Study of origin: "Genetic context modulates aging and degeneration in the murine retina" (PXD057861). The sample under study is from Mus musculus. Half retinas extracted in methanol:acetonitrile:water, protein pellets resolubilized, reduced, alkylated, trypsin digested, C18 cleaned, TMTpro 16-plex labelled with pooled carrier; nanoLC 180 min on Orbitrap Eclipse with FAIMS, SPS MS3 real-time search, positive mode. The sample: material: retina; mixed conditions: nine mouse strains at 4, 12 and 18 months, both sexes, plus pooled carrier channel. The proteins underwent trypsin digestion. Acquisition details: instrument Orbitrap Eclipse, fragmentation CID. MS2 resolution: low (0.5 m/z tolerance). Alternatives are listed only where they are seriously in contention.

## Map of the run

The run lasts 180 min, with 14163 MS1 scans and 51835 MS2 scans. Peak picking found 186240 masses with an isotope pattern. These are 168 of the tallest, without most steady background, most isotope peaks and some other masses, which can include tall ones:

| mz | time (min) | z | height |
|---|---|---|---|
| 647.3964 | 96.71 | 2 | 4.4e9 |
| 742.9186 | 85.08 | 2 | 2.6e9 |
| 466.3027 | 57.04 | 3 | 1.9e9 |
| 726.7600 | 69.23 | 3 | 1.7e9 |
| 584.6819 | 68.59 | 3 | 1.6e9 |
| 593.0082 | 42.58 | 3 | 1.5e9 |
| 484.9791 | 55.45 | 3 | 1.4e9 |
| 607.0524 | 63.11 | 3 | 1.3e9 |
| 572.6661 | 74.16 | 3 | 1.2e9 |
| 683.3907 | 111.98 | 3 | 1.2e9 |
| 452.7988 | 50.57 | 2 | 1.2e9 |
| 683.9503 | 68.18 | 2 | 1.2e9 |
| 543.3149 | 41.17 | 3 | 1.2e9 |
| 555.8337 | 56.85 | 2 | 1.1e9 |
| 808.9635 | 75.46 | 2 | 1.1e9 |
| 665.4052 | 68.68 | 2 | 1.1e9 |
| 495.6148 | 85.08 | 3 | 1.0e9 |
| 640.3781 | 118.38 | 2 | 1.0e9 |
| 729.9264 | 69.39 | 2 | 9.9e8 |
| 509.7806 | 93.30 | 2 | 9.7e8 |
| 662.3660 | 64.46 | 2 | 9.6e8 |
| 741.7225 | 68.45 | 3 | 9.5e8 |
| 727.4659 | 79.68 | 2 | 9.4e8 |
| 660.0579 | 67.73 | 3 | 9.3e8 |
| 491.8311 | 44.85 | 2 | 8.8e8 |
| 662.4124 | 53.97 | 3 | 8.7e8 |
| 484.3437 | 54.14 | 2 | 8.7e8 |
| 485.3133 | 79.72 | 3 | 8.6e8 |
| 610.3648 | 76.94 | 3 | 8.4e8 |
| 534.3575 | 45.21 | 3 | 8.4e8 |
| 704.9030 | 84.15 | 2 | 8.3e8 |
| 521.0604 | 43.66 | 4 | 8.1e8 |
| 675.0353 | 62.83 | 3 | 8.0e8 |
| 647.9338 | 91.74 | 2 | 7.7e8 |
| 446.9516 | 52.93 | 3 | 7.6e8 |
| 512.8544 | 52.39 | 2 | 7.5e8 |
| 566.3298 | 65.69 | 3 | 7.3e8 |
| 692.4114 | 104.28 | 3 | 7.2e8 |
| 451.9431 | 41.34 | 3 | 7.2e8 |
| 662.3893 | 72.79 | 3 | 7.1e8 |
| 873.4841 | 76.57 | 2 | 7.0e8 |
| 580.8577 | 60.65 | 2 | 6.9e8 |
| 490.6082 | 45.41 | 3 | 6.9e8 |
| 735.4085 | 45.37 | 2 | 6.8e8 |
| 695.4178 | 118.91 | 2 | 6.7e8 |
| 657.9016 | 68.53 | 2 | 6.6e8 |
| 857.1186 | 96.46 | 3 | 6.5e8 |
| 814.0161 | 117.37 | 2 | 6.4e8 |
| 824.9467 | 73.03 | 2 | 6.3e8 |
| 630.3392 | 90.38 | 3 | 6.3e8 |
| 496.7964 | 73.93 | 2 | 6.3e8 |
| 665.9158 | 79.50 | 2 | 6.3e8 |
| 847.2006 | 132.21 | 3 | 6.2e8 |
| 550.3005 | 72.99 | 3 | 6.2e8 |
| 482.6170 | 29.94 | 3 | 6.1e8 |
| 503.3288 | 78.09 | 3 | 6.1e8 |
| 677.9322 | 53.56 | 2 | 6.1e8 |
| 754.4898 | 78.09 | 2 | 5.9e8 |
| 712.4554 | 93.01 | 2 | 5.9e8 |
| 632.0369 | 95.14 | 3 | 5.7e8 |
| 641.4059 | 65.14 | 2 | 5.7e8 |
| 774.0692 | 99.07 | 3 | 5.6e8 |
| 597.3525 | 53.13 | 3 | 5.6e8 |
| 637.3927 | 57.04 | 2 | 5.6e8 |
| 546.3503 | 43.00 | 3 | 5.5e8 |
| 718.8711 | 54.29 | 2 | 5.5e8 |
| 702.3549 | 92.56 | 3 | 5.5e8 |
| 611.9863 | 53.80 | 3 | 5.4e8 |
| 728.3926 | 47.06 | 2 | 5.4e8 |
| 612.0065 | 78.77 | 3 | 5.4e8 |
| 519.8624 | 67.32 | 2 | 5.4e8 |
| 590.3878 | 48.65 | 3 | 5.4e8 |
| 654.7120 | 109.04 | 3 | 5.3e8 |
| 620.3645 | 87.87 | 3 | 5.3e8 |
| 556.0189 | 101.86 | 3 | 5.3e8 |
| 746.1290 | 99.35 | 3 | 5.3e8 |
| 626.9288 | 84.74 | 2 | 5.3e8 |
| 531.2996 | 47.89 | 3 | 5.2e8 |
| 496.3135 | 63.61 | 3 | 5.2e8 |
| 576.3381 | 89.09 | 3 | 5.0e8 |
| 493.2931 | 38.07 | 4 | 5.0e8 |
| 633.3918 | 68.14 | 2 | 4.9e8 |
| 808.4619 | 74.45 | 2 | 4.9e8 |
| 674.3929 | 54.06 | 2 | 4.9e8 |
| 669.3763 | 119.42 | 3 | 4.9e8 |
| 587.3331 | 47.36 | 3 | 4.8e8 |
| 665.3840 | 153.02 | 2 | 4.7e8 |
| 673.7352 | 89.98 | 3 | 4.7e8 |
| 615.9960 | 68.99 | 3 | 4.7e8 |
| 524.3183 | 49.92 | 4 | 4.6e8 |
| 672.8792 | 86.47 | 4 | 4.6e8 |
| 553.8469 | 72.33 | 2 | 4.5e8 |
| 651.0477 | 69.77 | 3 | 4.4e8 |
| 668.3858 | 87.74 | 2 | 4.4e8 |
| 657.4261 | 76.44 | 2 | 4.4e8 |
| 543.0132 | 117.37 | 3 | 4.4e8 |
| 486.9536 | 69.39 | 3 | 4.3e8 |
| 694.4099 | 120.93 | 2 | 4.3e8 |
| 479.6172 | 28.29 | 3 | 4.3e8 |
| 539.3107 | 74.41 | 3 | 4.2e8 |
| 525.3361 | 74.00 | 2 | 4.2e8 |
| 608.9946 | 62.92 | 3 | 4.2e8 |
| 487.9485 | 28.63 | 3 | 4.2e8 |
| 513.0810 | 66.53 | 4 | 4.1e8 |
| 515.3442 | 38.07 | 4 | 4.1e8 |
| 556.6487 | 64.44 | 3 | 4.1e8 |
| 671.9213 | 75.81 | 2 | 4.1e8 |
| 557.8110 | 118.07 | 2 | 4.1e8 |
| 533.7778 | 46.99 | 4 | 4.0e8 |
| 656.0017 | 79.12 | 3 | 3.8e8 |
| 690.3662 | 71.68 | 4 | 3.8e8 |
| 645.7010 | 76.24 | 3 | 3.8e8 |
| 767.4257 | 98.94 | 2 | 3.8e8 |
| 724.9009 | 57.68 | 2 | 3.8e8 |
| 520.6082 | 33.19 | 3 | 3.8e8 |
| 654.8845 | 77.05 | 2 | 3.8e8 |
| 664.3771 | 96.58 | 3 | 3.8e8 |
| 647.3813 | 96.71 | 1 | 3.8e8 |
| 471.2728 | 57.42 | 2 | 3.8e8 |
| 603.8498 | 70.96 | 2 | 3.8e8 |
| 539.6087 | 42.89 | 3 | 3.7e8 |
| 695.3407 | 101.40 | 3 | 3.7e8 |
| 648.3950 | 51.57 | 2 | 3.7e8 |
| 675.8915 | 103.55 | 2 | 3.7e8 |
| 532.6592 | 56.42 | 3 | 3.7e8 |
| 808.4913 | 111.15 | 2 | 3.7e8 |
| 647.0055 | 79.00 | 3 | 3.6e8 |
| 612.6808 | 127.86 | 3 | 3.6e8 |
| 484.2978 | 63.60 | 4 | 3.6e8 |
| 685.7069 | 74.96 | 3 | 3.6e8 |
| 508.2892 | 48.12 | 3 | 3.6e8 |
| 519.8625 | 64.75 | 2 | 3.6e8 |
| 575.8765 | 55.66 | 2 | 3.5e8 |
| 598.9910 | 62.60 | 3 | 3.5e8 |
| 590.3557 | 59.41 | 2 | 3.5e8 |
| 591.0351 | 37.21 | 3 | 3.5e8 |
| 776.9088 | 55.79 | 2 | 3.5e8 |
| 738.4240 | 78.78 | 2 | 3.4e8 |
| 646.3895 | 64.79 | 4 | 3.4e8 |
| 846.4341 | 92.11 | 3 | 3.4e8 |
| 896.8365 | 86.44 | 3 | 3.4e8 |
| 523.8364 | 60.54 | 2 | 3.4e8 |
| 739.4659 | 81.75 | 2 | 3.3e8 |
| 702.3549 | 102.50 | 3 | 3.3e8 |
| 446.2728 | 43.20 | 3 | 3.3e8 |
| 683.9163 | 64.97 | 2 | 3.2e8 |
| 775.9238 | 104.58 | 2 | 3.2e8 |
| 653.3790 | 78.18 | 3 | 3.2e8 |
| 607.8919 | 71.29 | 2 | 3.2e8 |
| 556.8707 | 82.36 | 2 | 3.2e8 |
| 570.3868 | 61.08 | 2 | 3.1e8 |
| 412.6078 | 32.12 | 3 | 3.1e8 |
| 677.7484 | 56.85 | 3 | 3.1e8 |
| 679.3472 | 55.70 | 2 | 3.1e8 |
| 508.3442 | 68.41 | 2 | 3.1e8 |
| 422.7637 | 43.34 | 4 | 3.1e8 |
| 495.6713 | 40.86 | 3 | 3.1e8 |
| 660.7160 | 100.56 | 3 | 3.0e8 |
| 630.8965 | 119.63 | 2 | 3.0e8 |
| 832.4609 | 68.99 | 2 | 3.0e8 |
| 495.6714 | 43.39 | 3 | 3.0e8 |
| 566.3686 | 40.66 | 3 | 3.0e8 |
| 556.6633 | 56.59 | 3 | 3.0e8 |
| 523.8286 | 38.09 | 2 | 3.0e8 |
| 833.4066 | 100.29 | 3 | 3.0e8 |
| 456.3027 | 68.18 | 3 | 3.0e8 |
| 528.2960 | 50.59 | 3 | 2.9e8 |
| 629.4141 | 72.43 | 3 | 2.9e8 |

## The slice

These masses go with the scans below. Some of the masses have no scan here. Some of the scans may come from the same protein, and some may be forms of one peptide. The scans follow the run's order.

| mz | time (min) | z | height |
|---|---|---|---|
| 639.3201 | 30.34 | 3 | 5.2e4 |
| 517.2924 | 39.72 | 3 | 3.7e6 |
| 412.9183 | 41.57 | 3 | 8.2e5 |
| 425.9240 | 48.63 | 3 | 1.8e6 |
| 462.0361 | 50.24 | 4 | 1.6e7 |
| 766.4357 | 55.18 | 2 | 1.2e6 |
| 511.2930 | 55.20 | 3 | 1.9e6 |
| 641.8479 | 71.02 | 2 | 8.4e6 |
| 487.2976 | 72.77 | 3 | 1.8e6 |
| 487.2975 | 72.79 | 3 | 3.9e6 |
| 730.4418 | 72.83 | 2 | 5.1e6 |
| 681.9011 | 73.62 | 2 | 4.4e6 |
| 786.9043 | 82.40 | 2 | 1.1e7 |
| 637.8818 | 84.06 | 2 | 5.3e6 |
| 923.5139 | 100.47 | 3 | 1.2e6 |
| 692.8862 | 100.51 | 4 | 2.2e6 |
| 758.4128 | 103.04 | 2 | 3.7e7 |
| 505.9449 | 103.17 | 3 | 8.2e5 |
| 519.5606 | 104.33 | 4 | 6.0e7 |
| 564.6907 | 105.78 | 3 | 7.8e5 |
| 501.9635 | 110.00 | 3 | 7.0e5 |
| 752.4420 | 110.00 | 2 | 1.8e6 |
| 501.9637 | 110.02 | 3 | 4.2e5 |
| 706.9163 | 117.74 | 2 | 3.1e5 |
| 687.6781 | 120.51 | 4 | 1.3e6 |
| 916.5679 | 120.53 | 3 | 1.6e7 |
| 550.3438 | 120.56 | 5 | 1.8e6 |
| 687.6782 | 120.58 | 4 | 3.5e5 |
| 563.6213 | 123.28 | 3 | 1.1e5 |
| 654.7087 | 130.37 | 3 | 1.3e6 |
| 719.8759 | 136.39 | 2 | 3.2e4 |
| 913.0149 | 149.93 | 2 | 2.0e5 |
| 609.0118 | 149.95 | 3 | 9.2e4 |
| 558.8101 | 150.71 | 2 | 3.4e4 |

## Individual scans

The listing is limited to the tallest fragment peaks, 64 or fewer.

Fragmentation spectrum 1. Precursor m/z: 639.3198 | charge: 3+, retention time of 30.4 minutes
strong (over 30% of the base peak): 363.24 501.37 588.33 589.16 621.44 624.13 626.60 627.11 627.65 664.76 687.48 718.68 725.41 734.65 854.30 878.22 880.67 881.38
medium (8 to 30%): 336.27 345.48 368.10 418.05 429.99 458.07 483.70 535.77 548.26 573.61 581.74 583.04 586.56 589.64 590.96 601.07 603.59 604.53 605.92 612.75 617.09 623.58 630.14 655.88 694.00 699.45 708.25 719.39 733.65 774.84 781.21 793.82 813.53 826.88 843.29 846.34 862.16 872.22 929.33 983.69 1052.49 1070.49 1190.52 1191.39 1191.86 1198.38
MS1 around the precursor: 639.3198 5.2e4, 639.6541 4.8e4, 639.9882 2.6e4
Best match: (+304.21)-LNGEQSEEHSASAPR (prob. 99%)
Protein: Pogo transposable element with ZNF domain (Pogz, Q8BZH4)
Peak assignments: 363.24 y7²⁺; 501.37 y5; 535.77 y10²⁺; 588.33 y6; 589.16 y6 isotope; 664.76 b9²⁺ or y12²⁺; 699.45 b10-H2O²⁺; 708.25 b10²⁺ or y7-NH3; 725.41 y7; 846.34 b5; 854.30 y8; 1070.49 y10; 1191.39 b8; 1198.38 y11

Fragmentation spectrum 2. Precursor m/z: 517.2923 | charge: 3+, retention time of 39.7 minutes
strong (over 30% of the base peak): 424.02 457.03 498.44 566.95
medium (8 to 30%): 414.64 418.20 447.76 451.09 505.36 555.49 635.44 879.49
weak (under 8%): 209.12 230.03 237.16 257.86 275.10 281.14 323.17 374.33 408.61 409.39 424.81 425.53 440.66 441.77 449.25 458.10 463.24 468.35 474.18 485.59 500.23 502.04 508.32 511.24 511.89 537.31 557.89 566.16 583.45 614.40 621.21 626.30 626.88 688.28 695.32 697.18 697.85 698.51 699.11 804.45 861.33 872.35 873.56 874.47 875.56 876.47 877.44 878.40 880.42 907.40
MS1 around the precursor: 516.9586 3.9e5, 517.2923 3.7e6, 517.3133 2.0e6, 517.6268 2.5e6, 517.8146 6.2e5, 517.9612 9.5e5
Best match: no confident match

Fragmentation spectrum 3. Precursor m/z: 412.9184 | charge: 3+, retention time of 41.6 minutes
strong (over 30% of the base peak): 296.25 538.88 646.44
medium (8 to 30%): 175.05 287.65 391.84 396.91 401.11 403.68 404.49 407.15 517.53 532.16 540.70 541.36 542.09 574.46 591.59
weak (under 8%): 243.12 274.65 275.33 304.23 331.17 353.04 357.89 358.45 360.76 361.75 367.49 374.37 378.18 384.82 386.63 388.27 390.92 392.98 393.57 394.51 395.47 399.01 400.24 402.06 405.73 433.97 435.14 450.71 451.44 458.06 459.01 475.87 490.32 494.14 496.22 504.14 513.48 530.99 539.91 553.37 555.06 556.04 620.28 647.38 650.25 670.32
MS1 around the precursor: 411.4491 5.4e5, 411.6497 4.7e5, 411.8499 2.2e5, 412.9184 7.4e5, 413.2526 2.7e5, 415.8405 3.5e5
Best match: (+304.21)-VIEPYRR (prob. 98%)
Protein: Protein prune homolog 2 (Prune2, Q52KR3)
Peak assignments: 175.05 y1; 296.25 y4²⁺; 407.15 precursor-H2O³⁺; 517.53 b2; 532.16 b6²⁺; 574.46 y4-NH3; 591.59 y4; 646.44 b3; 647.38 b3 isotope

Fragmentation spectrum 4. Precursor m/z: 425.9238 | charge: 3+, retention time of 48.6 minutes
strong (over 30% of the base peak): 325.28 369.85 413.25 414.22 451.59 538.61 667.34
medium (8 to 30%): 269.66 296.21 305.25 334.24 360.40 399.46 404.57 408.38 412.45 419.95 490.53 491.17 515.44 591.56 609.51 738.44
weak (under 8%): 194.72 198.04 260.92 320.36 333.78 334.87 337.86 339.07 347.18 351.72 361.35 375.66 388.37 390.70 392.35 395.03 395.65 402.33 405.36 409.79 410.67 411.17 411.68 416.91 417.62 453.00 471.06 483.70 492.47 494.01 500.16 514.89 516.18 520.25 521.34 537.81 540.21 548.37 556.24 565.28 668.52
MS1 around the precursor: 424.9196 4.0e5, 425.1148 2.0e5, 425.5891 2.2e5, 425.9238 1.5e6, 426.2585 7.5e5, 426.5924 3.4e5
Best match: (+304.21)-TFGGGTK(+304.21) (prob. 75%); else something unlisted (prob. 25%)
Protein: Ig kappa chain V-III region PC 6684 (P01670) (or a close relative), if the peptide is right
Peak assignments: 305.25 y3²⁺; 404.57 b6-H2O²⁺; 413.25 b6²⁺; 451.59 y1; 591.56 y3-H2O; 609.51 y3; 667.34 b4; 668.52 b4 isotope

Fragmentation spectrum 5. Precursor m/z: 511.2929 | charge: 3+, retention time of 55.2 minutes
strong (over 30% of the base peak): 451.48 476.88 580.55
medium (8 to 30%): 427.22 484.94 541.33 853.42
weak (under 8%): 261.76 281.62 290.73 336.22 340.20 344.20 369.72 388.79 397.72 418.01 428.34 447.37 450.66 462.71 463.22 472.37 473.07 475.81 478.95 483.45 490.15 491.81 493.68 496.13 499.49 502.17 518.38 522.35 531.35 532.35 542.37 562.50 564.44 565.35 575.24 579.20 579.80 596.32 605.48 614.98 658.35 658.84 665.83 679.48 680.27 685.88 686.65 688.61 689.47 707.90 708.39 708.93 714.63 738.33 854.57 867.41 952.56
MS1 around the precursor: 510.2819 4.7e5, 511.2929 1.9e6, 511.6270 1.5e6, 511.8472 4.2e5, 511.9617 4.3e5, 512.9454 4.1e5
Best match: (+304.21)-AAAGYDVEK(+304.21) (prob. 99%)
Protein: Histone H1.2 (H1-2, P15864) (or a close relative)
Peak assignments: 397.72 y4²⁺; 427.22 b6²⁺; 447.37 b2; 451.48 y1; 476.88 b7²⁺; 518.38 b3; 541.33 b8²⁺; 575.24 b4; 580.55 y2; 679.48 y3; 738.33 b5; 853.42 b6; 854.57 b6 isotope; 952.56 b7

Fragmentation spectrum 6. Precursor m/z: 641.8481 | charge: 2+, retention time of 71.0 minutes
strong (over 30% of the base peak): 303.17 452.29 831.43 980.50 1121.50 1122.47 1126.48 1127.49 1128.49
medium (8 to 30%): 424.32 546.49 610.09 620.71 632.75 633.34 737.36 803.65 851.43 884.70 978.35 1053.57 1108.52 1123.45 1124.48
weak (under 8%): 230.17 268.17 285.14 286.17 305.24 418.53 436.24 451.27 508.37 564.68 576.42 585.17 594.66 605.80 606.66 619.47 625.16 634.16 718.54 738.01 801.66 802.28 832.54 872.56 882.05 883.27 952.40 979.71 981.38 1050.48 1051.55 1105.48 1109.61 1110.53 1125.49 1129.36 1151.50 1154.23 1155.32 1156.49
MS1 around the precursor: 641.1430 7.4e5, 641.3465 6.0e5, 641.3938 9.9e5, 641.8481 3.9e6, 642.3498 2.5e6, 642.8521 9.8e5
Best match: (+304.21)-FWVNEQR (prob. 85%); else something unlisted (prob. 15%)
Protein: Retinal-specific phospholipid-transporting ATPase ABCA4 (Abca4, O35600)
Peak assignments: 285.14 y2-H2O; 286.17 y2-NH3; 303.17 y2; 424.32 a1; 452.29 b1; 632.75 precursor-H2O²⁺; 737.36 b3; 831.43 y6; 832.54 y6 isotope; 851.43 b4; 980.50 b5; 981.38 b5 isotope; 1108.52 b6; 1109.61 b6 isotope

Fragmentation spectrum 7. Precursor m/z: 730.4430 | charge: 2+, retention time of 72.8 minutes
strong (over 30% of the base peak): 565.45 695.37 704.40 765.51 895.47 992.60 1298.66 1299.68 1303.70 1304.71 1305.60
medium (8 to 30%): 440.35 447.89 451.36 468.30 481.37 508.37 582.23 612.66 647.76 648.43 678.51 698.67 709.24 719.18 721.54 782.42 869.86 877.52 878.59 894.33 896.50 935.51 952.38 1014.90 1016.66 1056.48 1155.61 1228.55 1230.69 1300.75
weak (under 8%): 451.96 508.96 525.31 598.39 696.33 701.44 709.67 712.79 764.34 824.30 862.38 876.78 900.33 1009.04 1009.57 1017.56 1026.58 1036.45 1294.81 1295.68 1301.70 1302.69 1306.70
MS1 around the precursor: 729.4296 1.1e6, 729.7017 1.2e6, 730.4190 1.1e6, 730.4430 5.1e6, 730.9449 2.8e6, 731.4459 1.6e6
Best match: (+304.21)-YGGISIGGK(+304.21) (prob. 99%)
Protein: Retinal-specific phospholipid-transporting ATPase ABCA4 (Abca4, O35600)
Peak assignments: 440.35 a1; 451.36 y1; 468.30 b1; 508.37 y2; 525.31 b2; 565.45 y3; 582.23 b3; 678.51 y4; 695.37 b4; 696.33 b4 isotope; 721.54 precursor-H2O²⁺; 764.34 b5-H2O; 765.51 y5; 782.42 b5; 877.52 b6-H2O; 878.59 y6; 895.47 b6; 896.50 b6 isotope; 935.51 y7; 992.60 y8; 1009.57 b8

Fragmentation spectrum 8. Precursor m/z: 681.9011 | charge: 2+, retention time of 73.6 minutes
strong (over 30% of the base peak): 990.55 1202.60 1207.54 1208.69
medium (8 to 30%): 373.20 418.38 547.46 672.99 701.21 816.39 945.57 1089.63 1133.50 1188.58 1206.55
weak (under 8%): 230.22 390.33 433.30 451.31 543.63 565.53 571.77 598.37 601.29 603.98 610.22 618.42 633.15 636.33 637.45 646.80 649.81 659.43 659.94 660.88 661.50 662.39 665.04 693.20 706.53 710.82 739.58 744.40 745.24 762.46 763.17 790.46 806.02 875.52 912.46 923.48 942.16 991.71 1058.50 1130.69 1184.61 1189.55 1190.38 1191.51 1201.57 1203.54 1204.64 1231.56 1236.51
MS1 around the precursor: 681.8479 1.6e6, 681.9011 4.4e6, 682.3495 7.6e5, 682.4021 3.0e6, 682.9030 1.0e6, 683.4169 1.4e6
Best match: (+304.21)-IETNLDVVR (prob. 99%)
Protein: Retinal-specific phospholipid-transporting ATPase ABCA4 (Abca4, O35600)
Peak assignments: 373.20 y3; 390.33 a1; 418.38 b1; 547.46 b2; 601.29 y5; 672.99 precursor-H2O²⁺; 744.40 b4-H2O; 762.46 b4; 816.39 y7; 875.52 b5; 945.57 y8; 990.55 b6; 991.71 b6 isotope; 1089.63 b7; 1188.58 b8; 1189.55 b8 isotope

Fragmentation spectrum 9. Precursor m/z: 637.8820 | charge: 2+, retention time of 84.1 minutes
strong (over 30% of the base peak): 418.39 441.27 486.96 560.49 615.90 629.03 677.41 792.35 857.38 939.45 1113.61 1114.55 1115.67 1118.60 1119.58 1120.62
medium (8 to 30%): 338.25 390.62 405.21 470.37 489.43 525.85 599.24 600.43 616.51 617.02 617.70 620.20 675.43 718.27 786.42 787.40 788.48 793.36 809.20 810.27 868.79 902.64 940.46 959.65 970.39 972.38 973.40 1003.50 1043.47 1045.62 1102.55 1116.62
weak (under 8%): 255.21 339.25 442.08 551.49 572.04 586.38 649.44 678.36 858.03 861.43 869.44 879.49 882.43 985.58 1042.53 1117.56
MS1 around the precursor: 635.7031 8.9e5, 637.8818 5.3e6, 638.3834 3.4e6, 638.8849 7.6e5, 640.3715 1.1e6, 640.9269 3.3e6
Best match: (+304.21)-LAWINTPR (prob. 99%)
Protein: Peroxiredoxin-2 (Prdx2, Q61171) (or a close relative)
Peak assignments: 255.21 y2-NH3; 418.39 b1; 486.96 y4; 489.43 b2; 600.43 y5; 629.03 precursor-H2O²⁺; 675.43 b3; 786.42 y6; 787.40 y6 isotope; 788.48 b4; 857.38 y7; 902.64 b5; 985.58 b6-H2O; 1003.50 b6

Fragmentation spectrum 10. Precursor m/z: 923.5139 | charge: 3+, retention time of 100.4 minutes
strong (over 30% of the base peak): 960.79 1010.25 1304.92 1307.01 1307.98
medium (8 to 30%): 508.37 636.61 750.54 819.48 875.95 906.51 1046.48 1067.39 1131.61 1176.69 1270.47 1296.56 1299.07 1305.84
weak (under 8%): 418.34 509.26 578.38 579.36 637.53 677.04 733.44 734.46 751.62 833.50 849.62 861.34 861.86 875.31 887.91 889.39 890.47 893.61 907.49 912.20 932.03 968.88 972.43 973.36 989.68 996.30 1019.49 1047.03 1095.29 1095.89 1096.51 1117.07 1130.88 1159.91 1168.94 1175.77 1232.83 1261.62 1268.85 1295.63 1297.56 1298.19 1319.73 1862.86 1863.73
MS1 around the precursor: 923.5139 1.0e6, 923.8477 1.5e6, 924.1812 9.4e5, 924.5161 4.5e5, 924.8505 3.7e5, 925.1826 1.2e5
Best match: (+304.21)-LC(+57.02)VGVRPGEC(+57.02)FGLLGVNGAGK(+304.21) (prob. 99%)
Protein: Retinal-specific phospholipid-transporting ATPase ABCA4 (Abca4, O35600)
Peak assignments: 418.34 b1; 508.37 y2; 509.26 y2 isotope; 578.38 b2; 579.36 y3; 636.61 y4; 637.53 y4 isotope; 733.44 y5-NH3; 734.46 b4; 750.54 y5; 751.62 y5 isotope; 833.50 b5; 849.62 y6; 875.95 b13²⁺; 906.51 y7; 907.49 y7 isotope; 932.03 b14²⁺; 960.79 b15²⁺; 968.88 y16²⁺; 989.68 b6; 1010.25 b16²⁺; 1019.49 y8; 1046.48 y18²⁺; 1067.39 b17²⁺; 1159.91 b20²⁺; 1862.86 b14

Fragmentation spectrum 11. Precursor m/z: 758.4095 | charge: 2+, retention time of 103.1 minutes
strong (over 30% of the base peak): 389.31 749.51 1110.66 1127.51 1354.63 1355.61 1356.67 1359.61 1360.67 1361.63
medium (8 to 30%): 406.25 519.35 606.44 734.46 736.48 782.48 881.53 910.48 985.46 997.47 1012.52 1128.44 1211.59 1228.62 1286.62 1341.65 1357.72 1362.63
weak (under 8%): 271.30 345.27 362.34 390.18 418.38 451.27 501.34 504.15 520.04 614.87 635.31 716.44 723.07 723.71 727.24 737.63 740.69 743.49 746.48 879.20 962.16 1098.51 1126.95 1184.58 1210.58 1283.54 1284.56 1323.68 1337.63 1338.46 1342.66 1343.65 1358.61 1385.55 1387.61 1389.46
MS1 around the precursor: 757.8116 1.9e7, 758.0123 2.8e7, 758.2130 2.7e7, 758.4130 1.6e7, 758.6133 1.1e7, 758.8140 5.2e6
Best match: (+304.21)-TLSQFMDTLR (prob. 99%)
Protein: Retinal-specific phospholipid-transporting ATPase ABCA4 (Abca4, O35600)
Peak assignments: 389.31 y3; 390.18 y3 isotope; 406.25 b1; 501.34 b2-H2O; 504.15 y4; 519.35 b2; 606.44 b3; 635.31 y5; 716.44 b4-H2O; 734.46 b4; 749.51 precursor-H2O²⁺; 782.48 y6; 881.53 b5; 910.48 y7; 997.47 y8; 1012.52 b6; 1110.66 y9; 1127.51 b7; 1128.44 b7 isotope; 1210.58 b8-H2O; 1211.59 b8-NH3; 1228.62 b8; 1323.68 b9-H2O; 1341.65 b9; 1342.66 b9 isotope

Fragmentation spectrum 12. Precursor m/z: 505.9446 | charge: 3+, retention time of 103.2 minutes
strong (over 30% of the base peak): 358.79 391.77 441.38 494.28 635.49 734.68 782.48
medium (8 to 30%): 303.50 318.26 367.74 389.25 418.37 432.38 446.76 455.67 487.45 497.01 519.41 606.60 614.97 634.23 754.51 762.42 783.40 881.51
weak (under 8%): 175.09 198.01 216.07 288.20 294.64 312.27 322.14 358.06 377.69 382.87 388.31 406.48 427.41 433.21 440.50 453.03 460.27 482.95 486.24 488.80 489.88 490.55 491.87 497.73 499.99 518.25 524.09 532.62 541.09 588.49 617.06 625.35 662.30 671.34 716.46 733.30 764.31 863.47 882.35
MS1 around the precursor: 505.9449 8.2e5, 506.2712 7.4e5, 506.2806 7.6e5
The same neutral mass as scan 11, in a different charge state and at about the same time. The peaks in common include scan 11's b1, b2, b3, b4, b5, y3, y5 and y6.
Best match: (+304.21)-TLSQFMDTLR (prob. 99%)
Protein: Retinal-specific phospholipid-transporting ATPase ABCA4 (Abca4, O35600)
Peak assignments: 175.09 y1; 288.20 y2; 318.26 y5²⁺; 389.25 y3; 391.77 y6²⁺; 406.48 b1; 432.38 b5-H2O²⁺; 441.38 b5²⁺; 446.76 y7-H2O²⁺; 455.67 y7²⁺; 487.45 y4-NH3; 519.41 b2; 588.49 b3-H2O; 606.60 b3; 614.97 b8²⁺; 635.49 y5; 734.68 b4; 782.48 y6; 783.40 y6 isotope; 881.51 b5; 882.35 b5 isotope

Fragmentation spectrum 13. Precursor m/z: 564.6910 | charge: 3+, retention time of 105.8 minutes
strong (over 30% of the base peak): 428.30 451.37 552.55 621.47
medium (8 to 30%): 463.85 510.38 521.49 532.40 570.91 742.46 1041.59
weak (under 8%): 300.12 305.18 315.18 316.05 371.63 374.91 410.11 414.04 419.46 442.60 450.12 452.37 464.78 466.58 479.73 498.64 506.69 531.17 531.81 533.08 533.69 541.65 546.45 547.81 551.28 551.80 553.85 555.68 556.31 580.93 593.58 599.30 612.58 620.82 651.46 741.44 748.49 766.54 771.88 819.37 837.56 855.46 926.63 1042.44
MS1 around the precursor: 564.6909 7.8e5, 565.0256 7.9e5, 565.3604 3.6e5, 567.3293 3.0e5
Best match: (+304.21)-NIPLLADVTK(+304.21) (prob. 99%)
Protein: Peroxiredoxin-2 (Prdx2, Q61171)
Peak assignments: 428.30 b5²⁺; 451.37 y1; 452.37 y1 isotope; 463.85 b6²⁺; 521.49 b7²⁺; 532.40 b2 or y7²⁺; 552.55 y2; 570.91 b8²⁺; 621.47 b9²⁺; 651.46 y3; 742.46 b4; 766.54 y4; 855.46 b5; 926.63 b6; 1041.59 b7; 1042.44 b7 isotope

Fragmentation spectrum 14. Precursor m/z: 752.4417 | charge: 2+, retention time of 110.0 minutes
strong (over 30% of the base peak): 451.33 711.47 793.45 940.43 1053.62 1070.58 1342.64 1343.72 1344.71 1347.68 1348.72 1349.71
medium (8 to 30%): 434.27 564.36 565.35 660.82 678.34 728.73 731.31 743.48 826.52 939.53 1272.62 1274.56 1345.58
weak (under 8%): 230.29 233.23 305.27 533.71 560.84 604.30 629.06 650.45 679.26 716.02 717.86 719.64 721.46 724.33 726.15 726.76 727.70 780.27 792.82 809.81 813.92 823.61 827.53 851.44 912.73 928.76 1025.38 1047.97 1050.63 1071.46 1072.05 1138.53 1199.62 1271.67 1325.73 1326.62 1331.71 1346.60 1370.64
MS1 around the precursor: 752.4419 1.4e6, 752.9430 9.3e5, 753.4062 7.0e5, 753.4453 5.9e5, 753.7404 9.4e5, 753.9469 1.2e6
Best match: (+304.21)-EMLDFLK(+304.21) (prob. 98%)
Protein: Retinal-specific phospholipid-transporting ATPase ABCA4 (Abca4, O35600)
Peak assignments: 434.27 b1; 451.33 y1; 564.36 y2; 565.35 b2; 650.45 a3; 678.34 b3; 679.26 b3 isotope; 711.47 y3; 743.48 precursor-H2O²⁺; 793.45 b4; 826.52 y4; 827.53 y4 isotope; 939.53 y5; 940.43 b5; 1053.62 b6; 1070.58 y6; 1071.46 y6 isotope

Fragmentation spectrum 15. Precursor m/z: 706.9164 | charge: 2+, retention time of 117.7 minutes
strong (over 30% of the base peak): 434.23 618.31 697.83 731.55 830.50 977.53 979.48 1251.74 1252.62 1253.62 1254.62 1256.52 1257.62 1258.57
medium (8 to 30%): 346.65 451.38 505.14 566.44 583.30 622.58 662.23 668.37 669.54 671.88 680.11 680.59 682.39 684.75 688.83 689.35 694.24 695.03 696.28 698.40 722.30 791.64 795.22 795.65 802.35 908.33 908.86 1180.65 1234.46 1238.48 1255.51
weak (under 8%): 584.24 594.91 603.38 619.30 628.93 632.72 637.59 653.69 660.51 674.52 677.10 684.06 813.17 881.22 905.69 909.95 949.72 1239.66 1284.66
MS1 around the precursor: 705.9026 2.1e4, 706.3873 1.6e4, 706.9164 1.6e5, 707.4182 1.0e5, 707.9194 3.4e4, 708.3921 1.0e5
Best match: (+304.21)-EALLVFFNR (prob. 99%)
Protein: SWI/SNF-related matrix-associated actin-dependent regulator of chromatin subfamily A-like protein 1 (Smarcal1, Q8BJL0)
Peak assignments: 434.23 b1; 505.14 b2; 583.30 y4; 584.24 y4 isotope; 618.31 b3; 619.30 b3 isotope; 682.39 y5; 697.83 precursor-H2O²⁺; 731.55 b4; 830.50 b5; 908.33 y7; 977.53 b6; 979.48 y8

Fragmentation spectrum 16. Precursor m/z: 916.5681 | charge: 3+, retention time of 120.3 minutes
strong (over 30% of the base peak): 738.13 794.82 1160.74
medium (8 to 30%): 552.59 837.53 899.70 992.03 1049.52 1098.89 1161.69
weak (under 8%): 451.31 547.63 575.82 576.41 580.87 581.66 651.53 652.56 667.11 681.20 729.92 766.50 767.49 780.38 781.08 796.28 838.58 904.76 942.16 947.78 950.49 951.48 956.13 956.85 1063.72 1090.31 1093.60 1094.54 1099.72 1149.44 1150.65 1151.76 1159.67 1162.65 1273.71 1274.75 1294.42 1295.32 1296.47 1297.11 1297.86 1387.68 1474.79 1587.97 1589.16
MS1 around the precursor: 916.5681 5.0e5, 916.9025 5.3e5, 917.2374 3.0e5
Against scan 13, the neutral mass is about 1055.63 Da heavier. Shared peaks include scan 13's y1, y2, y3 and y4. Moved by the same mass, divided by the ion's charge: that scan's b5²⁺ to 956.13 (b13²⁺ here), b6²⁺ to 992.03 (b14²⁺ here), b7²⁺ to 1049.52 (b15²⁺ here), b8²⁺ to 1098.89 (b16²⁺ here), b9²⁺ to 1149.44 (b17²⁺ here).
Best match: (+304.21)-K(+304.21)EGGLGPLNIPLLADVTK(+304.21) (prob. 99%)
Protein: Peroxiredoxin-2 (Prdx2, Q61171)
Peak assignments: 451.31 y1; 552.59 y2; 580.87 y8²⁺; 651.53 y3; 652.56 y3 isotope; 738.13 b9²⁺; 766.50 y4; 767.49 y4 isotope; 794.82 b10²⁺; 837.53 y5; 899.70 b12²⁺; 950.49 y6; 951.48 y6 isotope; 956.13 b13²⁺; 992.03 b14²⁺; 1049.52 b15²⁺; 1063.72 y7; 1093.60 b5; 1094.54 b5 isotope; 1098.89 b16²⁺; 1149.44 b17²⁺; 1160.74 y8; 1161.69 y8 isotope; 1587.97 b10; 1589.16 b10 isotope

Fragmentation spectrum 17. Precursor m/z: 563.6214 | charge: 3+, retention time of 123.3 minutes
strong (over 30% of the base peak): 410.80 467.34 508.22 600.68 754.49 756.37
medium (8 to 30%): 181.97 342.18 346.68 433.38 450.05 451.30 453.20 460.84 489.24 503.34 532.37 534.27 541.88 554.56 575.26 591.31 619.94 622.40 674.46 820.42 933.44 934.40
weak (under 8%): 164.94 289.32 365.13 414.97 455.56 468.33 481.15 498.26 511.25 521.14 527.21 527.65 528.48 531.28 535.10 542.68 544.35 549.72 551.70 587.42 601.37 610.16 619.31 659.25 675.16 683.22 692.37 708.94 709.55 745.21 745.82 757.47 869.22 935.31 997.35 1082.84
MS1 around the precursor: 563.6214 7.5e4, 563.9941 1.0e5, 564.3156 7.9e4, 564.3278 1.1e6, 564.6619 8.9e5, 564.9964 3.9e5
Best match: (+304.21)-QVC(+57.02)QLPGLFC(+57.02)Y (prob. 99%)
Protein: Mitochondrial carrier homolog 2 (Mtch2, Q791V5)
Peak assignments: 181.97 y1; 342.18 y2; 346.68 b3²⁺; 410.80 b4²⁺; 433.38 b1; 467.34 b5²⁺; 489.24 y3; 532.37 b2; 544.35 b7²⁺; 600.68 b8²⁺; 659.25 y5; 674.46 b9²⁺ or b3-H2O; 692.37 b3; 754.49 b10²⁺; 756.37 y6; 757.47 y6 isotope; 820.42 b4; 933.44 b5; 934.40 b5 isotope

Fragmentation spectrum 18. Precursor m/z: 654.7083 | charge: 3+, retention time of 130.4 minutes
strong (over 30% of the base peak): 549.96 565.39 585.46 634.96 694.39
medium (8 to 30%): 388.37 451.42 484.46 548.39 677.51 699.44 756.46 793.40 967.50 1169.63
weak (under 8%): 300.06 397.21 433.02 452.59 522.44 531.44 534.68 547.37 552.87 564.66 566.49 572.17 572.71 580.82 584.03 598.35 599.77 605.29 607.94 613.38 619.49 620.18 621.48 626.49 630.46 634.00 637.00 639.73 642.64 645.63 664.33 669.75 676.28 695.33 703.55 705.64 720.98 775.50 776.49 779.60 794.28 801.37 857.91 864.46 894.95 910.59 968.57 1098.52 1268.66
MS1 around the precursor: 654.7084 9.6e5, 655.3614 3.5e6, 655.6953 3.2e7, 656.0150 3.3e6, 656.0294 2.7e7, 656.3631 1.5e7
Best match: (+304.21)-LLTFMGMAVENK(+304.21) (prob. 99%)
Protein: Eukaryotic translation initiation factor 3 subunit M (Eif3m, Q99JX4)
Peak assignments: 451.42 y1; 452.59 y1 isotope; 484.46 b6²⁺; 548.39 y2-NH3; 549.96 b7²⁺; 565.39 y2; 566.49 y2 isotope; 585.46 b8²⁺; 634.96 b9²⁺; 677.51 y3-NH3; 694.39 y3; 695.33 y3 isotope; 699.44 b10²⁺; 756.46 b11²⁺; 776.49 y4-NH3; 779.60 b4; 793.40 y4; 794.28 y4 isotope; 864.46 y5; 910.59 b5; 967.50 b6; 968.57 b6 isotope; 1098.52 b7; 1169.63 b8; 1268.66 b9

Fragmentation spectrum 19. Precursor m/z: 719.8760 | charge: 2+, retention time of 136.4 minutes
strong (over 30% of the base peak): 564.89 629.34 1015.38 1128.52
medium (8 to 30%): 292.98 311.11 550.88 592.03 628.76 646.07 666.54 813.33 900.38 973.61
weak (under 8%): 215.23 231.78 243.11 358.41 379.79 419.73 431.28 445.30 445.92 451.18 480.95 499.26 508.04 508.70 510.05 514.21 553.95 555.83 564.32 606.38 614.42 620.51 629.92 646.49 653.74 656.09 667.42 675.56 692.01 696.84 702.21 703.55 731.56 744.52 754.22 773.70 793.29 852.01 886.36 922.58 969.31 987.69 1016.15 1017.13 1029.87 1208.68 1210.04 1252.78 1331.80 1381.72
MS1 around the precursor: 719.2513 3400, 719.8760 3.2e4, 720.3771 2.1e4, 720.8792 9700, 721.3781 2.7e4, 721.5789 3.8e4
Best match: (+304.21)-TFIFSDLEY (prob. 99%)
Protein: Tryptophan--tRNA ligase, cytoplasmic (Wars1, P32921)
Peak assignments: 292.98 y2-H2O; 311.11 y2; 666.54 b3; 667.42 b3 isotope; 813.33 b4; 886.36 y7; 900.38 b5; 1015.38 b6; 1128.52 b7

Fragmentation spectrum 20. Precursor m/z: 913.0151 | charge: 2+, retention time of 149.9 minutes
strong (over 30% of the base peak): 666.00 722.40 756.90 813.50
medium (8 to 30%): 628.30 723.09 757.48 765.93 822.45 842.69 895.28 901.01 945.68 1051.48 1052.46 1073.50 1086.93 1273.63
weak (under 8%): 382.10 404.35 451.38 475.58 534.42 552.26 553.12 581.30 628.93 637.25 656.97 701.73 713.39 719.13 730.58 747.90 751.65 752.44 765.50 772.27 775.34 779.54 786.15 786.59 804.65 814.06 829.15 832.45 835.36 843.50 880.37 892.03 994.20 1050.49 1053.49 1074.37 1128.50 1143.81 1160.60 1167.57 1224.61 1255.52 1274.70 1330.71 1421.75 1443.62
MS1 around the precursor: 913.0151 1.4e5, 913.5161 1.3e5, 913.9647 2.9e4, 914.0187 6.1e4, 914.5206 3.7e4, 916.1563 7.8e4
Best match: (+304.21)-VANWGIQSLGLSLY (prob. 99%)
Protein: Retinal-specific phospholipid-transporting ATPase ABCA4 (Abca4, O35600)
Peak assignments: 382.10 y3; 552.26 y5; 752.44 y7; 757.48 b4-H2O; 775.34 b4; 832.45 b5; 880.37 y8; 1050.49 y10; 1073.50 b7; 1074.37 b7 isotope; 1160.60 b8; 1273.63 b9; 1274.70 b9 isotope; 1330.71 b10; 1421.75 y13; 1443.62 b11

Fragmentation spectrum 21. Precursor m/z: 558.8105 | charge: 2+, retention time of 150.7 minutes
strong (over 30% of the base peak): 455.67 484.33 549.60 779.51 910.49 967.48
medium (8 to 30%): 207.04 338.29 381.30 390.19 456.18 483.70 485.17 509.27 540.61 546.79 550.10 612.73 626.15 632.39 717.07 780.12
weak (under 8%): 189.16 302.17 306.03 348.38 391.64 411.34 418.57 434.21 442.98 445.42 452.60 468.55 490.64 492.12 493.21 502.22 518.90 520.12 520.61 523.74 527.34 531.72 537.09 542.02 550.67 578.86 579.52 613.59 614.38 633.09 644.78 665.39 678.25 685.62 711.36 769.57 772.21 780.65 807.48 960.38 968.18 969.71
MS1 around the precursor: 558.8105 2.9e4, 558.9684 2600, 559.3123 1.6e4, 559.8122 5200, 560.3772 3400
Against scan 18, this peptide measures about 845.50 Da lighter. The peaks in common include scan 18's b4, b5 and b6.
Best match: (+304.21)-LLTFMGM (prob. 99%)
Protein: Eukaryotic translation initiation factor 3 subunit M (Eif3m, Q99JX4)
Peak assignments: 207.04 y2; 390.19 a1; 485.17 y4; 549.60 precursor-H2O²⁺; 632.39 b3; 779.51 b4; 910.49 b5; 967.48 b6

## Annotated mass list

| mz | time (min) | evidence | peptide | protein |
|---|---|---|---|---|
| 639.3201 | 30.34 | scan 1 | (+304.21)-LNGEQSEEHSASAPR | Pogz |
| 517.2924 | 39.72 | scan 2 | unknown | - |
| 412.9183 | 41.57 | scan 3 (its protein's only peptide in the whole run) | (+304.21)-VIEPYRR | Prune2 (rests on one peptide) |
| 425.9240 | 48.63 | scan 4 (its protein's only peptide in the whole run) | (+304.21)-TFGGGTK(+304.21) (uncertain) | Ig kappa chain V-III region PC 6684 (P01670) (or a close relative), if the peptide is right (rests on one peptide) |
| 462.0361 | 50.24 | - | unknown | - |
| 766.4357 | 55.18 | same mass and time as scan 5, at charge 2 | (+304.21)-AAAGYDVEK(+304.21) | H1-2 (or a close relative) |
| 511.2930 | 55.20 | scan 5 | (+304.21)-AAAGYDVEK(+304.21) | H1-2 (or a close relative) |
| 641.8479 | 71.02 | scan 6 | (+304.21)-FWVNEQR | Abca4 |
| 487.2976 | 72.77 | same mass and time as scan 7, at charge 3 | (+304.21)-YGGISIGGK(+304.21) | Abca4 |
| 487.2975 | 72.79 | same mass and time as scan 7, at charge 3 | (+304.21)-YGGISIGGK(+304.21) | Abca4 |
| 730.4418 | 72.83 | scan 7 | (+304.21)-YGGISIGGK(+304.21) | Abca4 |
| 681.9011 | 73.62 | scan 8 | (+304.21)-IETNLDVVR | Abca4 |
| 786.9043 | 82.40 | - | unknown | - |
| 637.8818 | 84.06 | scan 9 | (+304.21)-LAWINTPR | Prdx2 (or a close relative) |
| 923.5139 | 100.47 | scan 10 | (+304.21)-LC(+57.02)VGVRPGEC(+57.02)FGLLGVNGAGK(+304.21) | Abca4 |
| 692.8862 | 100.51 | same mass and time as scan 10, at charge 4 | (+304.21)-LC(+57.02)VGVRPGEC(+57.02)FGLLGVNGAGK(+304.21) | Abca4 |
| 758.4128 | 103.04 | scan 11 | (+304.21)-TLSQFMDTLR | Abca4 |
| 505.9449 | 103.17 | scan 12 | (+304.21)-TLSQFMDTLR | Abca4 |
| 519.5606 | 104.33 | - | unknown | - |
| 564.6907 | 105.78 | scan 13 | (+304.21)-NIPLLADVTK(+304.21) | Prdx2 |
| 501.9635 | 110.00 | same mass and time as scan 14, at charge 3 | (+304.21)-EMLDFLK(+304.21) | Abca4 |
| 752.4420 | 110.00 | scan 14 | (+304.21)-EMLDFLK(+304.21) | Abca4 |
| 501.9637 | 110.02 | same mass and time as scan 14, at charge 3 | (+304.21)-EMLDFLK(+304.21) | Abca4 |
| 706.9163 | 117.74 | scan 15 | (+304.21)-EALLVFFNR | Smarcal1 |
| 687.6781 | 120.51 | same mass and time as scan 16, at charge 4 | (+304.21)-K(+304.21)EGGLGPLNIPLLADVTK(+304.21) | Prdx2 |
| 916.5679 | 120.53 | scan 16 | (+304.21)-K(+304.21)EGGLGPLNIPLLADVTK(+304.21) | Prdx2 |
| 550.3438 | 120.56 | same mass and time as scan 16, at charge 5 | (+304.21)-K(+304.21)EGGLGPLNIPLLADVTK(+304.21) | Prdx2 |
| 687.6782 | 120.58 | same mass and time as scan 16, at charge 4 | (+304.21)-K(+304.21)EGGLGPLNIPLLADVTK(+304.21) | Prdx2 |
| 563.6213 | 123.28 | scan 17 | (+304.21)-QVC(+57.02)QLPGLFC(+57.02)Y | Mtch2 |
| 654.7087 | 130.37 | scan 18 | (+304.21)-LLTFMGMAVENK(+304.21) | Eif3m |
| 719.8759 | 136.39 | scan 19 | (+304.21)-TFIFSDLEY | Wars1 |
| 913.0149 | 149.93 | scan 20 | (+304.21)-VANWGIQSLGLSLY | Abca4 |
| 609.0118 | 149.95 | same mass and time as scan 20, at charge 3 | (+304.21)-VANWGIQSLGLSLY | Abca4 |
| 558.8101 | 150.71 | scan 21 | (+304.21)-LLTFMGM | Eif3m |

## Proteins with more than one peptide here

- Scans 6, 7, 8, 10, 11, 12, 14 and 20: 7 peptides of Retinal-specific phospholipid-transporting ATPase ABCA4 (Abca4, O35600). These scans cover residues 131-140, 994-1002, 1549-1564, 1600-1606, 1957-1977 and 2049-2062 of its 2310 residues.
- Scans 9, 13 and 16: 3 peptides of Peroxiredoxin-2 (Prdx2, Q61171). These scans cover residues 84-109 of its 198 residues. 1 of the peptides could also come from a close relative.
- Scans 18 and 21: 2 peptides of Eukaryotic translation initiation factor 3 subunit M (Eif3m, Q99JX4). These scans cover residues 279-290 of its 374 residues.